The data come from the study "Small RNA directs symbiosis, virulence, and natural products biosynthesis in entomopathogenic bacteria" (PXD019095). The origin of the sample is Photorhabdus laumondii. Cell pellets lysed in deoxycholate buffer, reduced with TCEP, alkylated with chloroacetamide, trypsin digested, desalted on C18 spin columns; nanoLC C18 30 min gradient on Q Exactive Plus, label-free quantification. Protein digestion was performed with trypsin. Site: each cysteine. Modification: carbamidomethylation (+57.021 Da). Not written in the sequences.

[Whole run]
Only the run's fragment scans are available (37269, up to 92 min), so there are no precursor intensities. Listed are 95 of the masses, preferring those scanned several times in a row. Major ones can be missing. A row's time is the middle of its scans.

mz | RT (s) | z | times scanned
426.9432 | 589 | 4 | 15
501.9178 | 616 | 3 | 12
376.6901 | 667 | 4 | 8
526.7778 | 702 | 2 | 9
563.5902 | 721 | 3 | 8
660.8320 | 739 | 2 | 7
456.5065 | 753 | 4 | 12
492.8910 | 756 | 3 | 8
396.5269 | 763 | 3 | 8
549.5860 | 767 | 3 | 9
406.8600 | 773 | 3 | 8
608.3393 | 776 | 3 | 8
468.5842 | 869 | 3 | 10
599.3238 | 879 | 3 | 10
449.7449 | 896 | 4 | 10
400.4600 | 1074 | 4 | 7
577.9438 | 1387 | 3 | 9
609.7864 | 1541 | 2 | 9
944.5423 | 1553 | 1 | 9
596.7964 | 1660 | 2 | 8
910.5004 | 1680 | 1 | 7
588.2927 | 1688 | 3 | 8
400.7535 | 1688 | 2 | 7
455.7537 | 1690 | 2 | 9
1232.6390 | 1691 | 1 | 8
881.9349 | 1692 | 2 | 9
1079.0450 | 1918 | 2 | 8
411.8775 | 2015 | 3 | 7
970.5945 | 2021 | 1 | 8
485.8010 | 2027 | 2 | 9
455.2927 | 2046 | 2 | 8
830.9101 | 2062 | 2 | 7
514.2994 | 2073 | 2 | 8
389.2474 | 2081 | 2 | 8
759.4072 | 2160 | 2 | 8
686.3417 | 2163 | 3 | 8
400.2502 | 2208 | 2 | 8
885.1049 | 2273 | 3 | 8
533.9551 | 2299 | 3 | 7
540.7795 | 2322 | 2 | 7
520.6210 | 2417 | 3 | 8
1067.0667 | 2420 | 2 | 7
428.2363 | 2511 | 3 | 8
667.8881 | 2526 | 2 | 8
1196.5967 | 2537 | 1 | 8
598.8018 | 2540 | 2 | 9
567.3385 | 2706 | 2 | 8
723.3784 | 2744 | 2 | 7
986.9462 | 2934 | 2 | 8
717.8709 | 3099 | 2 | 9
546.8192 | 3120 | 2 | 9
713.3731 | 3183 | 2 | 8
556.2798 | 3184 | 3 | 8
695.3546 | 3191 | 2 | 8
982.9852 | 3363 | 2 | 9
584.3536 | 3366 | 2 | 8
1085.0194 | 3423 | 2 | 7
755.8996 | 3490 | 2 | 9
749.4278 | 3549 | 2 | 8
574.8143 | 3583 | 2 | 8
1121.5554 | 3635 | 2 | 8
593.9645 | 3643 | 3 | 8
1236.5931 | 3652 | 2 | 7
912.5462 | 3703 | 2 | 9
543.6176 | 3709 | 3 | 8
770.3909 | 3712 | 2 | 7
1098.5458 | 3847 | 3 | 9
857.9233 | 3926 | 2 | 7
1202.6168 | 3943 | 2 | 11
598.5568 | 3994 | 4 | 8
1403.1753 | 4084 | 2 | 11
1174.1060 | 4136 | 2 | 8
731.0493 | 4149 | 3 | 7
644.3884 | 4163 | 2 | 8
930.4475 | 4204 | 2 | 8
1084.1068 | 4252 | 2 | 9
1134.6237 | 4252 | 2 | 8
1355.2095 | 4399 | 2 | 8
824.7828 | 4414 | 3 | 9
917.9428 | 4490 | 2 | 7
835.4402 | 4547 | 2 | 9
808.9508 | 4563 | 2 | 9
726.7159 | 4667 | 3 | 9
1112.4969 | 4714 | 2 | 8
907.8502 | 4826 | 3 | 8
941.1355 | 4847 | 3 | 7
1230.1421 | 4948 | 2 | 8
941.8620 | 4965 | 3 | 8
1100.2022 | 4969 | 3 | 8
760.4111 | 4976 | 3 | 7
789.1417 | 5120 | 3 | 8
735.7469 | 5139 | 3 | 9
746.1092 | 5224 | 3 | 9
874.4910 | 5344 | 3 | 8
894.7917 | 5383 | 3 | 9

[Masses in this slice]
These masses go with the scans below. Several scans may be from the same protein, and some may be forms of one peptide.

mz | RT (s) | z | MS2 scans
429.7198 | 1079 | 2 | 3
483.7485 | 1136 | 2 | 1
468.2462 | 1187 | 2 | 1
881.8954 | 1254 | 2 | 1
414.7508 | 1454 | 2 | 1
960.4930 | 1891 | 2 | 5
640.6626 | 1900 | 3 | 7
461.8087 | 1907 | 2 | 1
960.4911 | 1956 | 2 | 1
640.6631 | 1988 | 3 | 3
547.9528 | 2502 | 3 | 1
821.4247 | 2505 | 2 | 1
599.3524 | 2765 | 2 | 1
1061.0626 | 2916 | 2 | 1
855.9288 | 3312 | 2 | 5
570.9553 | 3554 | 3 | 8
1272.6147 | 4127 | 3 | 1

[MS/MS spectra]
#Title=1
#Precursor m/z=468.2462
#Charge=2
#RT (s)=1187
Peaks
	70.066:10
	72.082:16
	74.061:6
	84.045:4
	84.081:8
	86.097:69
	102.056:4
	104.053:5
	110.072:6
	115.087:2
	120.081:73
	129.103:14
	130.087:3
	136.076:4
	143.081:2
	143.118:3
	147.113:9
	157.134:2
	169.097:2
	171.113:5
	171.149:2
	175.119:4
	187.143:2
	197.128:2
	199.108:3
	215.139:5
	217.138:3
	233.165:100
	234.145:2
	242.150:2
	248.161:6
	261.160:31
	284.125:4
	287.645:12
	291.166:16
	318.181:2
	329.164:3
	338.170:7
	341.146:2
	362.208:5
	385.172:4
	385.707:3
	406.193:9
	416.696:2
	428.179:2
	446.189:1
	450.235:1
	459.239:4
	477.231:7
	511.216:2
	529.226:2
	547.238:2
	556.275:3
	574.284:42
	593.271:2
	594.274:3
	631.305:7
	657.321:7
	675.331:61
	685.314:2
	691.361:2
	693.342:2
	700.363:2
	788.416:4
Leading candidate: FITPADGSK (99%)
Ions assigned:
Imm-P 70.066
Imm-T 74.061
Imm-K-NH3 84.081
Imm-L/I 86.097
Imm-F 120.081
y1-H2O 129.103
y1-NH3 130.087
y1 147.113
internal-PA 169.097
internal-TP-CO 171.113
internal-IT-CO 187.143
internal-IT-H2O 197.128
internal-TP 199.108
internal-IT 215.139
a2 233.165
y2 234.145
b2 261.160
internal-PAD 284.125
y6++ 287.645
y3 291.166
y7-H2O++ 329.164
y7++ 338.170
internal-PADG 341.146
b3 362.208
internal-TPAD 385.172
y8-H2O++ 385.707
y4 406.193
internal-PADGS 428.179
parent-H2O++ 459.239
y5 477.231
y6-H2O 556.275
y6 574.284
y7-H2O 657.321
y7 675.331
y8 788.416

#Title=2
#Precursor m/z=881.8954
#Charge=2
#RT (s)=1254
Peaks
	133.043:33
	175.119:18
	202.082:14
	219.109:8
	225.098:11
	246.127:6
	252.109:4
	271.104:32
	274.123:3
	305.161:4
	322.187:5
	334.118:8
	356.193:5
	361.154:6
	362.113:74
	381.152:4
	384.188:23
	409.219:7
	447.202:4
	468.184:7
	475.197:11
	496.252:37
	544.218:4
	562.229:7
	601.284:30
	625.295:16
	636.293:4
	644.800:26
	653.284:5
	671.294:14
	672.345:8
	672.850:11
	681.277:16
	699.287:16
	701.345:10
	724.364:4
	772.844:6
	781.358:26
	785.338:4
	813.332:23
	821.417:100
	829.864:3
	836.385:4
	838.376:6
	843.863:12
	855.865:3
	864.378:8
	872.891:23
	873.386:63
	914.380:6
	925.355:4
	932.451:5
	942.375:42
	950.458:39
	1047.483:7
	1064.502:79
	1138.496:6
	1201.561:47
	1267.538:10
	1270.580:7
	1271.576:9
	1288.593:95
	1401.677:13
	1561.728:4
Leading candidate: SNCISHNEPVESSFR (99%)
Ions assigned:
Imm-C(cam) 133.043
y1 175.119
b2 202.082
internal-SH 225.098
internal-CI-CO 246.127
internal-HN 252.109
internal-CI 274.123
y2-NH3 305.161
y2 322.187
a3 334.118
internal-CIS 361.154
b3 362.113
internal-HNE 381.152
y3 409.219
a4 447.202
internal-SHNE 468.184
b4 475.197
y4 496.252
b5-H2O 544.218
b5 562.229
y10++ 601.284
y5 625.295
y11-NH3++ 636.293
y11++ 644.800
a6 671.294
b6-H2O 681.277
b6 699.287
y12++ 701.345
y6 724.364
y13-NH3++ 772.844
y13++ 781.358
a7 785.338
b7 813.332
y7 821.417
y14-NH3++ 829.864
y14++ 838.376
parent-H2O++ 872.891
parent-NH3++ 873.386
a8 914.380
b8-NH3 925.355
y8-H2O 932.451
b8 942.375
y8 950.458
y9-NH3 1047.483
y9 1064.502
b10 1138.496
y10 1201.561
b11 1267.538
y11-H2O 1270.580
y11-NH3 1271.576
y11 1288.593
y12 1401.677

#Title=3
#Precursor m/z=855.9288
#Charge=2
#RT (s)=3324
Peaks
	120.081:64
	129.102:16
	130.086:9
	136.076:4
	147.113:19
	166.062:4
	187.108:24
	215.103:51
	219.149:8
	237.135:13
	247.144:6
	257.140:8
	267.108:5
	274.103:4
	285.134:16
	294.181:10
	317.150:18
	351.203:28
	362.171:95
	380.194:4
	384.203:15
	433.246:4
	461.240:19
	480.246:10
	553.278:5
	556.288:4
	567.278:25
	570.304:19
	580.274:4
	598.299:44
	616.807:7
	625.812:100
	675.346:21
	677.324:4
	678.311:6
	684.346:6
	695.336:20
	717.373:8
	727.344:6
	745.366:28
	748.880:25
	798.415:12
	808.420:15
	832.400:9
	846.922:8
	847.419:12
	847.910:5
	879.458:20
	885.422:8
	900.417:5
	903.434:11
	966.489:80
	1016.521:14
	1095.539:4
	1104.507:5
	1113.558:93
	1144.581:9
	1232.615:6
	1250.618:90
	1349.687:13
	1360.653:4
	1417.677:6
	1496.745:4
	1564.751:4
Leading candidate: DVFVHFSAIQSEGFK (99%)
Ions assigned:
Imm-F 120.081
y1-H2O 129.102
y1-NH3 130.086
y1 147.113
a2 187.108
b2 215.103
internal-VF-CO 219.149
internal-VH 237.135
internal-VF 247.144
internal-HF-CO 257.140
internal-SEG 274.103
internal-HF 285.134
y2 294.181
y3 351.203
b3 362.171
internal-FVH 384.203
a4 433.246
b4 461.240
y4 480.246
y5 567.278
a5 570.304
b5 598.299
y11-H2O++ 616.807
y11++ 625.812
y12++ 675.346
y6-H2O 677.324
y6-NH3 678.311
y6 695.336
a6 717.373
b6 745.366
y13++ 748.880
y14++ 798.415
y7 808.420
b7 832.400
parent-H2O++ 846.922
parent-NH3++ 847.419
parent-NH3++ isotope 847.910
y8 879.458
b8-H2O 885.422
b8 903.434
y9 966.489
b9 1016.521
y10-H2O 1095.539
y10 1113.558
b10 1144.581
y11-H2O 1232.615
y11 1250.618
y12 1349.687
b12 1360.653
b13 1417.677
y13 1496.745
b14 1564.751

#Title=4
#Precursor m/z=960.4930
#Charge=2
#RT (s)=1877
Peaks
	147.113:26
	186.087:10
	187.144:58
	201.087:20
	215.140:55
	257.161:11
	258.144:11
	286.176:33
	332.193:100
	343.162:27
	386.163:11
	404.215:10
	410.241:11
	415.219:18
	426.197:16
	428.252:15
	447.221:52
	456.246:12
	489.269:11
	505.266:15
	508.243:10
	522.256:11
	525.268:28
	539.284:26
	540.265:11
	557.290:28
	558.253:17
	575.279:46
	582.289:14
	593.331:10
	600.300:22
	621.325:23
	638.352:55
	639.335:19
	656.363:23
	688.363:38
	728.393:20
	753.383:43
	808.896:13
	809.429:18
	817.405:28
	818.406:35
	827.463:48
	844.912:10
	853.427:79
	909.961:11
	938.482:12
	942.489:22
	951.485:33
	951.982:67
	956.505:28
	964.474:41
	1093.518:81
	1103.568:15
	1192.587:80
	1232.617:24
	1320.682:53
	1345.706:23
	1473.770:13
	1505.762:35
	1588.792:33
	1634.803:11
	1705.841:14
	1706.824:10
Leading candidate: TLAEGQKVEFEIQDGQK (99%)
Ions assigned:
y1 147.113
internal-GQ 186.087
a2 187.144
internal-AE 201.087
b2 215.140
y2-H2O 257.161
y2-NH3 258.144
b3 286.176
y3 332.193
internal-AEGQ 386.163
b4 415.219
y4 447.221
y5-NH3 558.253
y5 575.279
b6-H2O 582.289
b6 600.300
y6 688.363
b7 728.393
y13++ 753.383
y14-H2O++ 808.896
y7 817.405
b8 827.463
y15-NH3++ 844.912
y15++ 853.427
y16++ 909.961
parent-H2O++ 951.485
parent-NH3++ 951.982
b9 956.505
y8 964.474
y9 1093.518
b10 1103.568
y10 1192.587
b11 1232.617
y11 1320.682
b12 1345.706
b13 1473.770
y13 1505.762
b14 1588.792
y14 1634.803
y15 1705.841
y15 isotope 1706.824

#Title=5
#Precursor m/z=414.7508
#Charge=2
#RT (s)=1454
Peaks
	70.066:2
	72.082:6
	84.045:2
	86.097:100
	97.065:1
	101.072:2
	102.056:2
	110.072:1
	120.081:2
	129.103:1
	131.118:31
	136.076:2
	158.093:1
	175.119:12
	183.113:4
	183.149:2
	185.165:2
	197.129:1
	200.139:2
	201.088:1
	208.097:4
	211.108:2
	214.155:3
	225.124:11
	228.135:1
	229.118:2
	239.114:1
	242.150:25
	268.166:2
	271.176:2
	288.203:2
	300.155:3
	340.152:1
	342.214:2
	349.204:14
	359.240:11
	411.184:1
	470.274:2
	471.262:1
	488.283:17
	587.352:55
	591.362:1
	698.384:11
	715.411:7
Leading candidate: LQVEAIR (99%)
Ions assigned:
Imm-V 72.082
Imm-E-H2O 84.045
Imm-L/I 86.097
Imm-Q 101.072
Imm-E 102.056
y1-NH3 158.093
y1 175.119
internal-QV-CO 200.139
internal-EA 201.088
internal-VE-H2O 211.108
a2 214.155
b2-NH3 225.124
internal-QV 228.135
internal-VE 229.118
b2 242.150
y2-NH3 271.176
y2 288.203
internal-VEA 300.155
y3-NH3 342.214
y6-H2O++ 349.204
y3 359.240
y4-H2O 470.274
y4 488.283
y5 587.352
y6-NH3 698.384
y6 715.411

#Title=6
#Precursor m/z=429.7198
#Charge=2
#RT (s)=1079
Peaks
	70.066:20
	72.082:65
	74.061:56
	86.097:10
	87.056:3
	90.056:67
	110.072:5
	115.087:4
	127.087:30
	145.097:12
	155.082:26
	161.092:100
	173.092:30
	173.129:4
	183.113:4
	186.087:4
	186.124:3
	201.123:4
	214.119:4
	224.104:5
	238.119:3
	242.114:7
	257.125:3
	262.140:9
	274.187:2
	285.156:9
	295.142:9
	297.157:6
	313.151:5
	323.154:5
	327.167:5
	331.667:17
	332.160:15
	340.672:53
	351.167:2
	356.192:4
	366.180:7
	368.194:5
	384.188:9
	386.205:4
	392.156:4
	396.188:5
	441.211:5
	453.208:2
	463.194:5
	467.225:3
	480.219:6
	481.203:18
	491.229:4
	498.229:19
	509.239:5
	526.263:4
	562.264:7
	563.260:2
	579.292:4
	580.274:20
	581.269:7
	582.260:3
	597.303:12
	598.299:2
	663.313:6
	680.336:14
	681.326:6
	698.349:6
Leading candidate: GPSAANVTAA (99%)
Ions assigned:
Imm-P 70.066
Imm-V 72.082
Imm-T 74.061
Imm-N 87.056
y1 90.056
a2 127.087
internal-TA-CO 145.097
b2 155.082
y2 161.092
internal-TA 173.092
internal-VT-CO 173.129
internal-VT-H2O 183.113
internal-AN 186.087
internal-VT 201.123
a3 214.119
b3-H2O 224.104
b3 242.114
internal-AAN 257.125
y3 262.140
a4 285.156
b4-H2O 295.142
b4 313.151
internal-PSAA 327.167
a5 356.192
b5-H2O 366.180
b5 384.188
internal-ANVT 386.205
internal-PSAAN 441.211
b6-H2O 480.219
b6-NH3 481.203
b6 498.229
b7-H2O 579.292
b7-NH3 580.274
b7-NH3 isotope 581.269
b7 597.303
b7 isotope 598.299
b8-H2O 680.336
b8-NH3 681.326
b8 698.349

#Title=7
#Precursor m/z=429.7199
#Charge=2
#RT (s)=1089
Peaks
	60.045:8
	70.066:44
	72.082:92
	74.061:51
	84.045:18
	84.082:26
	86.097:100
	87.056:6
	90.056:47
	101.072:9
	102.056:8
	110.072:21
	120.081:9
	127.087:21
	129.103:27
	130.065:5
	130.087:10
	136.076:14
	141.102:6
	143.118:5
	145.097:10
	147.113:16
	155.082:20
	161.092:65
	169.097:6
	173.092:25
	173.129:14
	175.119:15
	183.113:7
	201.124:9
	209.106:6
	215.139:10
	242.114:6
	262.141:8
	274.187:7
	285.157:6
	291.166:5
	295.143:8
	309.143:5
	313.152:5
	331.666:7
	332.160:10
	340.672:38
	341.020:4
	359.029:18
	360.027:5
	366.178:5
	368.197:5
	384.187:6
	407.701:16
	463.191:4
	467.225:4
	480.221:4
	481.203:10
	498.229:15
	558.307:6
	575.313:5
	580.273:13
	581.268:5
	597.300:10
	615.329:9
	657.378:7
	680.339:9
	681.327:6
The same precursor as scan 6 and at about the same time. Shared peaks include that scan's b3, b4, b5, b6, b7, y1, y2 and y3.
Leading candidate: GPSAANVTAA (99%)
Ions assigned:
Imm-S 60.045
Imm-P 70.066
Imm-V 72.082
Imm-T 74.061
Imm-N 87.056
y1 90.056
a2 127.087
b2 155.082
y2 161.092
b3 242.114
y3 262.141
a4 285.157
b4-H2O 295.143
b4 313.152
b5-H2O 366.178
b5 384.187
b6-H2O 480.221
b6-NH3 481.203
b6 498.229
b7-NH3 580.273
b7-NH3 isotope 581.268
b7 597.300
b8-H2O 680.339
b8-NH3 681.327

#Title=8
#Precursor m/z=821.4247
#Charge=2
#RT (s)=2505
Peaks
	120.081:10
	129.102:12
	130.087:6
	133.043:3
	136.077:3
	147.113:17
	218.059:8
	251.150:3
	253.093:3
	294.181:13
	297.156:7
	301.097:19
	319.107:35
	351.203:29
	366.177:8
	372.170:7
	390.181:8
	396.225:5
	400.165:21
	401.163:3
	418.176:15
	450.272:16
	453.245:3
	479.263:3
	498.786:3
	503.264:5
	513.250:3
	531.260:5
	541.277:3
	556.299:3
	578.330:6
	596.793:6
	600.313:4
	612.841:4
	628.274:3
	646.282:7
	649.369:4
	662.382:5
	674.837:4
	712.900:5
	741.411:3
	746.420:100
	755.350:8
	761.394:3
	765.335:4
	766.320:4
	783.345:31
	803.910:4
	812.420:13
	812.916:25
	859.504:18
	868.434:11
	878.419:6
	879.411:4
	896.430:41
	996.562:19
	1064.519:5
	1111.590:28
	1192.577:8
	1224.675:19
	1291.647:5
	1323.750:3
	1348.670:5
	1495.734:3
Leading candidate: CGTVIDHIPAQVGFK (99%)
Ions assigned:
Imm-F 120.081
y1-H2O 129.102
y1-NH3 130.087
a1 133.043
y1 147.113
b2 218.059
internal-HI 251.150
internal-DH 253.093
y2 294.181
internal-PAQ 297.156
b3-H2O 301.097
b3 319.107
y3 351.203
internal-IDH 366.177
a4 390.181
internal-PAQV 396.225
b4-H2O 400.165
b4-H2O isotope 401.163
b4 418.176
y4 450.272
internal-PAQVG 453.245
internal-IDHI 479.263
y9++ 498.786
a5 503.264
b5-H2O 513.250
b5 531.260
y10++ 556.299
y5 578.330
b11++ 596.793
internal-PAQVGF 600.313
y11++ 612.841
b6-H2O 628.274
b6 646.282
y6 649.369
b13++ 674.837
y13++ 712.900
y14++ 741.411
y7 746.420
a7 755.350
b7-H2O 765.335
b7 783.345
parent-H2O++ 812.420
parent-NH3++ 812.916
y8 859.504
a8 868.434
b8-H2O 878.419
b8-H2O isotope 879.411
b8 896.430
y9 996.562
b10 1064.519
y10 1111.590
b11 1192.577
y11 1224.675
b12 1291.647
y12 1323.750
b13 1348.670
b14 1495.734

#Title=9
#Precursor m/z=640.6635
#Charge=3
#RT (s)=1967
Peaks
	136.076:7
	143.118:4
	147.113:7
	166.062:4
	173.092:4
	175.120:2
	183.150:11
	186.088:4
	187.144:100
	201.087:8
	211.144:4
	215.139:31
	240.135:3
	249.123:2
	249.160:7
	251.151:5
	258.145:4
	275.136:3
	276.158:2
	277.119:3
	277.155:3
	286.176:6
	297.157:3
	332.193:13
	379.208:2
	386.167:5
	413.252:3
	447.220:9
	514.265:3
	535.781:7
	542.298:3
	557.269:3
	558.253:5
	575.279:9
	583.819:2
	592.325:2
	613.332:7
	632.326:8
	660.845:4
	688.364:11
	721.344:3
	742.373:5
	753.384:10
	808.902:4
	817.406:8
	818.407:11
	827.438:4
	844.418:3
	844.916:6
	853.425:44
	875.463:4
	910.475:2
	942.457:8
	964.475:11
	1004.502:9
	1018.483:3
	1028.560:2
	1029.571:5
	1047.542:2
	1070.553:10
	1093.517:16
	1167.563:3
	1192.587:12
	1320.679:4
Same neutral mass as scan 4, at another charge. The peaks in common include that scan's y6, y7, y8, y9, y10, y11, y13++ and y15++.
Leading candidate: TLAEGQKVEFEIQDGQK (99%)
Ions assigned:
y1 147.113
internal-AE-CO 173.092
internal-GQ 186.088
a2 187.144
internal-AE 201.087
b2 215.139
internal-EF-CO 249.123
y2-NH3 258.145
internal-EF 277.119
b3 286.176
y3 332.193
internal-AEGQ 386.167
internal-GQKV 413.252
y4 447.220
y5-H2O 557.269
y5-NH3 558.253
y5 575.279
y11++ 660.845
y6 688.364
y13++ 753.384
y14-H2O++ 808.902
y7 817.406
y15-H2O++ 844.418
y15-NH3++ 844.916
y15++ 853.425
y8 964.475
y9 1093.517
y10 1192.587
y11 1320.679

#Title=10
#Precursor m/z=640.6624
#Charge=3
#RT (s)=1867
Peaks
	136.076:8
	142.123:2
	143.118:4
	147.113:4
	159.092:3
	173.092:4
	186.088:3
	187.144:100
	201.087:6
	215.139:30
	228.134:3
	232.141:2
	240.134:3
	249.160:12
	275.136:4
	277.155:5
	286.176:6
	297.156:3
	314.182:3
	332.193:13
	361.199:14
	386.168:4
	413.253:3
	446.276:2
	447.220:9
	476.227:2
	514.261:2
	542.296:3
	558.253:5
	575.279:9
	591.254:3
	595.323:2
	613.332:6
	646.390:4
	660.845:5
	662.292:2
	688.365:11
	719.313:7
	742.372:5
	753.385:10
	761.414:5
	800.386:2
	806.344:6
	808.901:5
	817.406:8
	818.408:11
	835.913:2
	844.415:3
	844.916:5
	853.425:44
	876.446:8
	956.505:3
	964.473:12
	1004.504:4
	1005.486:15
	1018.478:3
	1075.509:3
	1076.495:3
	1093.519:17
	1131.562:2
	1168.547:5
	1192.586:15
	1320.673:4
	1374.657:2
The same precursor as scan 9, but 2 min earlier. Recurring here: scan 9's y7, y8, y9, y10, y11, y11++, y13++ and y15++.
Leading candidate: TLAEGQKVEFEIQDGQK (99%)
Ions assigned:
y1 147.113
internal-AE-CO 173.092
internal-GQ 186.088
a2 187.144
internal-AE 201.087
b2 215.139
b3 286.176
y3-H2O 314.182
y3 332.193
internal-AEGQ 386.168
internal-GQKV 413.253
y4 447.220
y5-NH3 558.253
y5 575.279
y11++ 660.845
y6 688.365
y13++ 753.385
y7-NH3 800.386
y14-H2O++ 808.901
y7 817.406
y15-H2O++ 844.415
y15-NH3++ 844.916
y15++ 853.425
b9 956.505
y8 964.473
y9-H2O 1075.509
y9-NH3 1076.495
y9 1093.519
y10 1192.586
y11 1320.673
Probable second peptide in the scan: INWEHTTAGTSGADDWR/3 at m/z 639.62, with b2 228.134, y2 361.199, y3 476.227, y4 591.254, y5 662.292, y6 719.313, y7 806.344

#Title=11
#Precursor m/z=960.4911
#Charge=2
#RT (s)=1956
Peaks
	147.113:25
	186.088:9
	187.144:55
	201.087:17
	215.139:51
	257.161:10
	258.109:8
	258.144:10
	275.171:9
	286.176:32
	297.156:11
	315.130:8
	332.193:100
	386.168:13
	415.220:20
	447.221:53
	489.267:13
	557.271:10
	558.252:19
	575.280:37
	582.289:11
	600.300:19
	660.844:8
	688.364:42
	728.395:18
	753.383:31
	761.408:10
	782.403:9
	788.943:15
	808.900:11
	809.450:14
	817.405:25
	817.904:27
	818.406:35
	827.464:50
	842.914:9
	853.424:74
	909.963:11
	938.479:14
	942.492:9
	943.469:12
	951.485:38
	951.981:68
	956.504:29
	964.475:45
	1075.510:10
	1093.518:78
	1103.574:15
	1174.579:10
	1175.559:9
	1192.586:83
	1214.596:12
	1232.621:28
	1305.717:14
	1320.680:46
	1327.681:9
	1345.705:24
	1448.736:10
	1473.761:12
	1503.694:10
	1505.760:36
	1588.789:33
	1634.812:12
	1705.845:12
Same neutral mass as scan 9, at another charge and at about the same time. The peaks in common include scan 9's y7, y8, y9, y10, y11, y11++, y13++ and y15++.
Leading candidate: TLAEGQKVEFEIQDGQK (99%)
Ions assigned:
y1 147.113
internal-GQ 186.088
a2 187.144
internal-AE 201.087
b2 215.139
y2-H2O 257.161
internal-AEG 258.109
y2-NH3 258.144
y2 275.171
b3 286.176
internal-EGQ 315.130
y3 332.193
internal-AEGQ 386.168
b4 415.220
y4 447.221
y5-H2O 557.271
y5-NH3 558.252
y5 575.280
b6-H2O 582.289
b6 600.300
y11++ 660.844
y6 688.364
b7 728.395
y13++ 753.383
y14-H2O++ 808.900
b8-H2O 809.450
y7 817.405
y14++ 817.904
y14++ isotope 818.406
b8 827.464
y15++ 853.424
y16++ 909.963
parent-H2O++ 951.485
parent-NH3++ 951.981
b9 956.504
y8 964.475
y9-H2O 1075.510
y9 1093.518
b10 1103.574
y10-H2O 1174.579
y10-NH3 1175.559
y10 1192.586
b11 1232.621
y11 1320.680
b12-H2O 1327.681
b12 1345.705
y12 1448.736
b13 1473.761
y13 1505.760
b14 1588.789
y14 1634.812
y15 1705.845

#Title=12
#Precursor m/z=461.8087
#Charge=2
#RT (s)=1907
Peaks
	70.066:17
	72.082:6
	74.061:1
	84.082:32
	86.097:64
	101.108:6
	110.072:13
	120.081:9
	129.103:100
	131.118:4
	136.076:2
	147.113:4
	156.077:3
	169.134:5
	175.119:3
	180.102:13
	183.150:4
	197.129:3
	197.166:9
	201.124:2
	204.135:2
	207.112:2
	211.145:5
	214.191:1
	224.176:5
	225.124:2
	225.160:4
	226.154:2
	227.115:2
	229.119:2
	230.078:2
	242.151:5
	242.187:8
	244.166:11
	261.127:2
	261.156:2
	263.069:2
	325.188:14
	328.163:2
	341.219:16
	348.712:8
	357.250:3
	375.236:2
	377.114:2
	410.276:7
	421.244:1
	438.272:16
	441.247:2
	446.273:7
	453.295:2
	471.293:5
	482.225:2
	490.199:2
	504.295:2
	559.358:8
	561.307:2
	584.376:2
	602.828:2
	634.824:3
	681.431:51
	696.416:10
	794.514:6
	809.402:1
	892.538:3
Leading candidate: KLPINLPK (99%)
Ions assigned:
Imm-P 70.066
Imm-K-NH3 84.082
Imm-L/I 86.097
a1 101.108
y1-H2O 129.103
y1 147.113
a2 214.191
b2-H2O 224.176
b2-NH3 225.160
y2-H2O 226.154
b2 242.187
y2 244.166
internal-PIN 325.188
y6++ 341.219
y3 357.250
internal-LPIN 438.272
parent-NH3++ 453.295
y4 471.293
y5 584.376
y6 681.431
y7 794.514
Probable second peptide in the scan: LM(+15.99)DNPVHLASLR/3 at m/z 461.25, with y1 175.119, b2 261.127, y3 375.236, y4 446.273, b4 490.199, y5 559.358, y6 696.416, y8 892.538

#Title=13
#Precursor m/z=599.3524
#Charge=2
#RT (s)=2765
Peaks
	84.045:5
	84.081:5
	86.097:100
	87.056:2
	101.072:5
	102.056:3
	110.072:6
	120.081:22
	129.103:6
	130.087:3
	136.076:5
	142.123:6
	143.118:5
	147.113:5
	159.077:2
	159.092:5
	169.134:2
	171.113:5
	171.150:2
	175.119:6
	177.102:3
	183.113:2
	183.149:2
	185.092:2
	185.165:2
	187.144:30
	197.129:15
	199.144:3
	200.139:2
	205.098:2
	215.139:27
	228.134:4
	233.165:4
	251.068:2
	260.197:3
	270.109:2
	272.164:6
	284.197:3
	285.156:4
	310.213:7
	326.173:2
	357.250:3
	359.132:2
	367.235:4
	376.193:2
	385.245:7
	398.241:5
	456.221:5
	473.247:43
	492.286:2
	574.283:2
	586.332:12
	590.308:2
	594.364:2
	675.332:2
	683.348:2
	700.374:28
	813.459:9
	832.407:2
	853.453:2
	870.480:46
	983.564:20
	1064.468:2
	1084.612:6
Leading candidate: ITIGLNLPSNR (99%)
Ions assigned:
Imm-L/I 86.097
Imm-N 87.056
internal-IG-CO 143.118
internal-IG 171.113
y1 175.119
internal-PS 185.092
a2 187.144
b2-H2O 197.129
internal-LN-CO 200.139
b2 215.139
internal-LN 228.134
internal-TIG 272.164
internal-IGL 284.197
y5-NH3++ 285.156
b3-H2O 310.213
a4 357.250
b4-H2O 367.235
y3 376.193
b4 385.245
internal-IGLN 398.241
y4-NH3 456.221
y4 473.247
y9++ 492.286
y5 586.332
b6-H2O 594.364
y6-NH3 683.348
y6 700.374
y7 813.459
y8-NH3 853.453
y8 870.480
y9 983.564
y10 1084.612

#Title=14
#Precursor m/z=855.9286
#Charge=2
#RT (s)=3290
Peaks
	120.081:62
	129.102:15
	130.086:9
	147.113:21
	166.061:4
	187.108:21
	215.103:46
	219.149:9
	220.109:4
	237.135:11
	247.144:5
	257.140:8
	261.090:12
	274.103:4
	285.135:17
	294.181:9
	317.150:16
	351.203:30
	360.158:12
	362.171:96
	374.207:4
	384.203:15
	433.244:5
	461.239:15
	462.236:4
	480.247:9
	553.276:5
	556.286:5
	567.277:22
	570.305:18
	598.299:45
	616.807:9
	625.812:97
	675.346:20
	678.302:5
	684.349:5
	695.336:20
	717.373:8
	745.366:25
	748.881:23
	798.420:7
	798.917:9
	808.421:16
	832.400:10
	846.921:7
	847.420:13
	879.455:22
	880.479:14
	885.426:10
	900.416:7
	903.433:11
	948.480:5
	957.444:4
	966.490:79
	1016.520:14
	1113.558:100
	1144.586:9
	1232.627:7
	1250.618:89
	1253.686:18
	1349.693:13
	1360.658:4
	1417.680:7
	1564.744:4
The same precursor as scan 3. Shared peaks include scan 3's y9, y10, y11, y11++, y12, y12++, y13++ and y14++.
Leading candidate: DVFVHFSAIQSEGFK (99%)
Ions assigned:
Imm-F 120.081
y1-H2O 129.102
y1-NH3 130.086
y1 147.113
a2 187.108
b2 215.103
internal-VF-CO 219.149
internal-VH 237.135
internal-VF 247.144
internal-HF-CO 257.140
internal-SEG 274.103
internal-HF 285.135
y2 294.181
y3 351.203
b3 362.171
internal-FVH 384.203
a4 433.244
b4 461.239
y4-H2O 462.236
y4 480.247
y5 567.277
a5 570.305
b5 598.299
y11-H2O++ 616.807
y11++ 625.812
y12++ 675.346
y6 695.336
a6 717.373
b6 745.366
y13++ 748.881
y14++ 798.420
y14++ isotope 798.917
y7 808.421
b7 832.400
parent-H2O++ 846.921
parent-NH3++ 847.420
y8 879.455
b8-H2O 885.426
b8 903.433
y9-H2O 948.480
y9 966.490
b9 1016.520
y10 1113.558
b10 1144.586
y11 1250.618
y12 1349.693
b12 1360.658
b13 1417.680
b14 1564.744

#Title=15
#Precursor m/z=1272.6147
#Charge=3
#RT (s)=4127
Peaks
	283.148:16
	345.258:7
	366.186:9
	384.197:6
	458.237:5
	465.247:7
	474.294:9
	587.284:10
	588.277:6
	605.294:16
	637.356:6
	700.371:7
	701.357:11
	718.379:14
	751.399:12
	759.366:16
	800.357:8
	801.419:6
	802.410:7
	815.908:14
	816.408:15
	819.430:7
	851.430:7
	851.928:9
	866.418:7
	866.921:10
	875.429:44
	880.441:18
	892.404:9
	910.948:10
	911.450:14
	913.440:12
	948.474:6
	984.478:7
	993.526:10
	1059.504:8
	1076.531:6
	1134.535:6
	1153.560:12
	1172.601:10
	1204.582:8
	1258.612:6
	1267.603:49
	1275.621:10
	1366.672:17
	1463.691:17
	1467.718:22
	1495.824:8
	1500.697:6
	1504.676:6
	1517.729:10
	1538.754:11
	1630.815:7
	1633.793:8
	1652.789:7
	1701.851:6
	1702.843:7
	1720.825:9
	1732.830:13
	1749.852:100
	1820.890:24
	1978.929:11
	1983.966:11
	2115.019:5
Leading candidate: IENTFLTEQQANQLAMYAPNATVNCIENYEVVK (99%)
Ions assigned:
y4 474.294
b5-H2O 587.284
b5-H2O isotope 588.277
b5 605.294
y5 637.356
b6-H2O 700.371
b6-NH3 701.357
b6 718.379
y6 751.399
b7-H2O 801.419
b7-NH3 802.410
b7 819.430
y15-H2O++ 866.418
y15-NH3++ 866.921
y15++ 875.429
y7 880.441
y16++ 910.948
y16++ isotope 911.450
b8 948.474
y8 993.526
b9-NH3 1059.504
b9 1076.531
y9 1153.560
b10 1204.582
b11-NH3 1258.612
y10 1267.603
b11 1275.621
y11 1366.672
y12 1467.718
b13-NH3 1500.697
b13 1517.729
y13 1538.754
b14 1630.815
y14 1652.789
b15 1701.851
b15 isotope 1702.843
y15-NH3 1732.830
y15 1749.852
y16 1820.890
b17-NH3 1978.929
y17 1983.966

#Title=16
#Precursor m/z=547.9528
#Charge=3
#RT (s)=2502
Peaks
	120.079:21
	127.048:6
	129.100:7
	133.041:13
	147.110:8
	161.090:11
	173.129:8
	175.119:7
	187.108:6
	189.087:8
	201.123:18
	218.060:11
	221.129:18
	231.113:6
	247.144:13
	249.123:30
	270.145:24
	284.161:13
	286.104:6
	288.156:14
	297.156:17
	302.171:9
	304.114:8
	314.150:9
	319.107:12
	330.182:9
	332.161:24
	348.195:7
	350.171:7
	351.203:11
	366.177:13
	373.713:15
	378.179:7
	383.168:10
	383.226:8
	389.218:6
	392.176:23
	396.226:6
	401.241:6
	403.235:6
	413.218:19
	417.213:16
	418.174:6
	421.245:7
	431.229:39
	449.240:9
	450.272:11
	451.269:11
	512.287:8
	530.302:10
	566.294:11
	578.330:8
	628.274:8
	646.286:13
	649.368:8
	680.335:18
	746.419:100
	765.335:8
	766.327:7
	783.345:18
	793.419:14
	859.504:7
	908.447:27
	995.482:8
The same neutral mass as scan 8, in a different charge state and at about the same time. Recurring here: that scan's b7, y1, y3, y4, y5, y6, y7 and y8.
Leading candidate: CGTVIDHIPAQVGFK (99%)
Ions assigned:
Imm-F 120.079
y1-H2O 129.100
a1 133.041
y1 147.110
b2 218.060
internal-PAQ 297.156
b3 319.107
y3 351.203
internal-IDH 366.177
y7++ 373.713
b7-H2O++ 383.168
b7++ 392.176
internal-PAQV 396.226
b4 418.174
y4 450.272
y5 578.330
b6-H2O 628.274
b6 646.286
y6 649.368
y7 746.419
b7-H2O 765.335
b7-H2O isotope 766.327
b7 783.345
y8 859.504

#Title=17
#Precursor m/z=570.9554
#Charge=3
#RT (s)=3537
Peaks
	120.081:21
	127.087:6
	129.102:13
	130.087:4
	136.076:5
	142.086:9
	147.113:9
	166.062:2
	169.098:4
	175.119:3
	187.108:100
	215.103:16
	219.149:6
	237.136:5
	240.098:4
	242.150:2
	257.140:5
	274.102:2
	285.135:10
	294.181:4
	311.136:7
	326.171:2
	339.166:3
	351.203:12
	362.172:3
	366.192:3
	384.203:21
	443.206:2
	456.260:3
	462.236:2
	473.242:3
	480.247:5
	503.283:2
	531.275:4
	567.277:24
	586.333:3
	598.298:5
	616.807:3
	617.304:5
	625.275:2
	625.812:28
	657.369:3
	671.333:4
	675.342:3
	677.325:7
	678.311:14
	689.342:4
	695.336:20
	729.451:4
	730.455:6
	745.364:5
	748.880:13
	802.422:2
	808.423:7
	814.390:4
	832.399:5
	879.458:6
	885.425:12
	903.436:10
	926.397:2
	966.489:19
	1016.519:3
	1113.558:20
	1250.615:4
Same neutral mass as scan 3, in a different charge state, but 4 min later. The peaks in common include that scan's y7, y8, y9, y10, y11, y11++, y12++ and y13++.
Leading candidate: DVFVHFSAIQSEGFK (99%)
Ions assigned:
Imm-F 120.081
y1-H2O 129.102
y1-NH3 130.087
y1 147.113
a2 187.108
b2 215.103
internal-VH 237.136
internal-IQ 242.150
internal-HF-CO 257.140
internal-SEG 274.102
internal-HF 285.135
y2 294.181
y6-H2O++ 339.166
y3 351.203
b3 362.172
internal-FVH 384.203
internal-HFSA 443.206
y4-H2O 462.236
y4 480.247
internal-FVHF 531.275
y5 567.277
b5 598.298
y11-H2O++ 616.807
y11-NH3++ 617.304
y11++ 625.812
y12++ 675.342
y6-H2O 677.325
y6-NH3 678.311
y6 695.336
b6 745.364
y13++ 748.880
y7 808.423
b7-H2O 814.390
b7 832.399
y8 879.458
b8-H2O 885.425
b8 903.436
y9 966.489
b9 1016.519
y10 1113.558
y11 1250.615

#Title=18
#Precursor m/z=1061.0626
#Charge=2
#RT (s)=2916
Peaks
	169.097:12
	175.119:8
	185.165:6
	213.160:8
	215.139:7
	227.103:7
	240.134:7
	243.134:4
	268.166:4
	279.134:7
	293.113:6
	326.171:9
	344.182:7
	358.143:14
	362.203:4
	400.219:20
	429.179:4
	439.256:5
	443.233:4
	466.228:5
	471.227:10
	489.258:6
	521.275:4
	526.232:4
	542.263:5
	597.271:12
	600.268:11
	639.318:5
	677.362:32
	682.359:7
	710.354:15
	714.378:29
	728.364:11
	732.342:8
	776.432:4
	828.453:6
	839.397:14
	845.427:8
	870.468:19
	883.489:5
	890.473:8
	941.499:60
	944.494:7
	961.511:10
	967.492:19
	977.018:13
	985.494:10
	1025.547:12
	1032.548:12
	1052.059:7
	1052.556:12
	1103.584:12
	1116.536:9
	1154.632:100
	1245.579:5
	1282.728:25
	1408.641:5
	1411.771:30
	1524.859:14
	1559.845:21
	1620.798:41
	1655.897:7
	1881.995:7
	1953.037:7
Leading candidate: none found

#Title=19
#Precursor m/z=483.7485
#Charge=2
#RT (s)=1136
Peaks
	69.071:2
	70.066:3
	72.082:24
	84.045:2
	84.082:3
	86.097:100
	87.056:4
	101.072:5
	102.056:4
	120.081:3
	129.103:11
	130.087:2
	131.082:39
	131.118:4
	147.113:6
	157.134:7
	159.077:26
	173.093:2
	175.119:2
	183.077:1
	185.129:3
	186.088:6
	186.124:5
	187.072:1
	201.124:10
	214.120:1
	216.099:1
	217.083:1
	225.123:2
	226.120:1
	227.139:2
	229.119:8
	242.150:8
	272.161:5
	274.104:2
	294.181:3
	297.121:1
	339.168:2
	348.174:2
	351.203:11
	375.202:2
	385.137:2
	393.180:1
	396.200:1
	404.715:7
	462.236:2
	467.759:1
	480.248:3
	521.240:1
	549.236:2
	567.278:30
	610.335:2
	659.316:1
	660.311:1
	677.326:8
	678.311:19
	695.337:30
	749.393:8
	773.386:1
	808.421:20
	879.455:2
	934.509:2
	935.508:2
Compared with scan 14, the neutral mass is about 744.36 Da lighter. Shared peaks include that scan's y1, y2, y3, y4, y5, y6, y7 and y8. Moved by the same mass: that scan's b8 to 159.077 (b2 here), b9 to 272.161 (b3 here).
Leading candidate: SAIQSEGFK (99%)
Ions assigned:
Imm-E-H2O 84.045
Imm-K-NH3 84.082
Imm-L/I 86.097
Imm-Q 101.072
Imm-E 102.056
Imm-F 120.081
y1-H2O 129.103
y1-NH3 130.087
a2 131.082
y1 147.113
internal-AI-CO 157.134
b2 159.077
internal-AI 185.129
internal-EG 187.072
internal-QS 216.099
internal-SE 217.083
internal-IQ 242.150
b3 272.161
internal-SEG 274.104
y2 294.181
y6-H2O++ 339.168
y6++ 348.174
y3 351.203
y7-NH3++ 396.200
y7++ 404.715
y4-H2O 462.236
y4 480.248
y5 567.278
y6-H2O 677.326
y6-NH3 678.311
y6 695.337
y7 808.421
y8 879.455

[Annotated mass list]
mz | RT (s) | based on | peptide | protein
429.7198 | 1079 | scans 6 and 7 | GPSAANVTAA | cspC
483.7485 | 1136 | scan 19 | SAIQSEGFK | cspC
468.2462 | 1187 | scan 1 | FITPADGSK | cspC
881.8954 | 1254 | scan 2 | SNCISHNEPVESSFR | pyrI
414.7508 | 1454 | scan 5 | LQVEAIR | pyrI
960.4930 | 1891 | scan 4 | TLAEGQKVEFEIQDGQK | cspC
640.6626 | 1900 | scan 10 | TLAEGQKVEFEIQDGQK | cspC
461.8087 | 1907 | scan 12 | KLPINLPK | pyrI
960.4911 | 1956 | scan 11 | TLAEGQKVEFEIQDGQK | cspC
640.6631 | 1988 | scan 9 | TLAEGQKVEFEIQDGQK | cspC
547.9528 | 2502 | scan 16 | CGTVIDHIPAQVGFK | pyrI
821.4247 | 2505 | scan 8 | CGTVIDHIPAQVGFK | pyrI
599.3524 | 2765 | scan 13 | ITIGLNLPSNR | pyrI
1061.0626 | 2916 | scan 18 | unknown | -
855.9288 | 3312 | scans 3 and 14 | DVFVHFSAIQSEGFK | cspC
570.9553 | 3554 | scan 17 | DVFVHFSAIQSEGFK | cspC
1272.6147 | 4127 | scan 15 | IENTFLTEQQANQLAMYAPNATVNCIENYEVVK | pyrI

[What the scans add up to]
- Scans 1, 3, 4, 6, 7, 9, 10, 11, 14, 17 and 19: 5 peptides of Cold shock protein (cspC, Q7N3D4). These scans cover residues 19-69 of its 69 residues.
- Scans 2, 5, 8, 12, 13, 15 and 16: 6 peptides of Aspartate carbamoyltransferase regulatory chain (pyrI, Q7MZ14). These scans cover residues 7-28, 42-52, 61-101 and 112-126 of its 154 residues.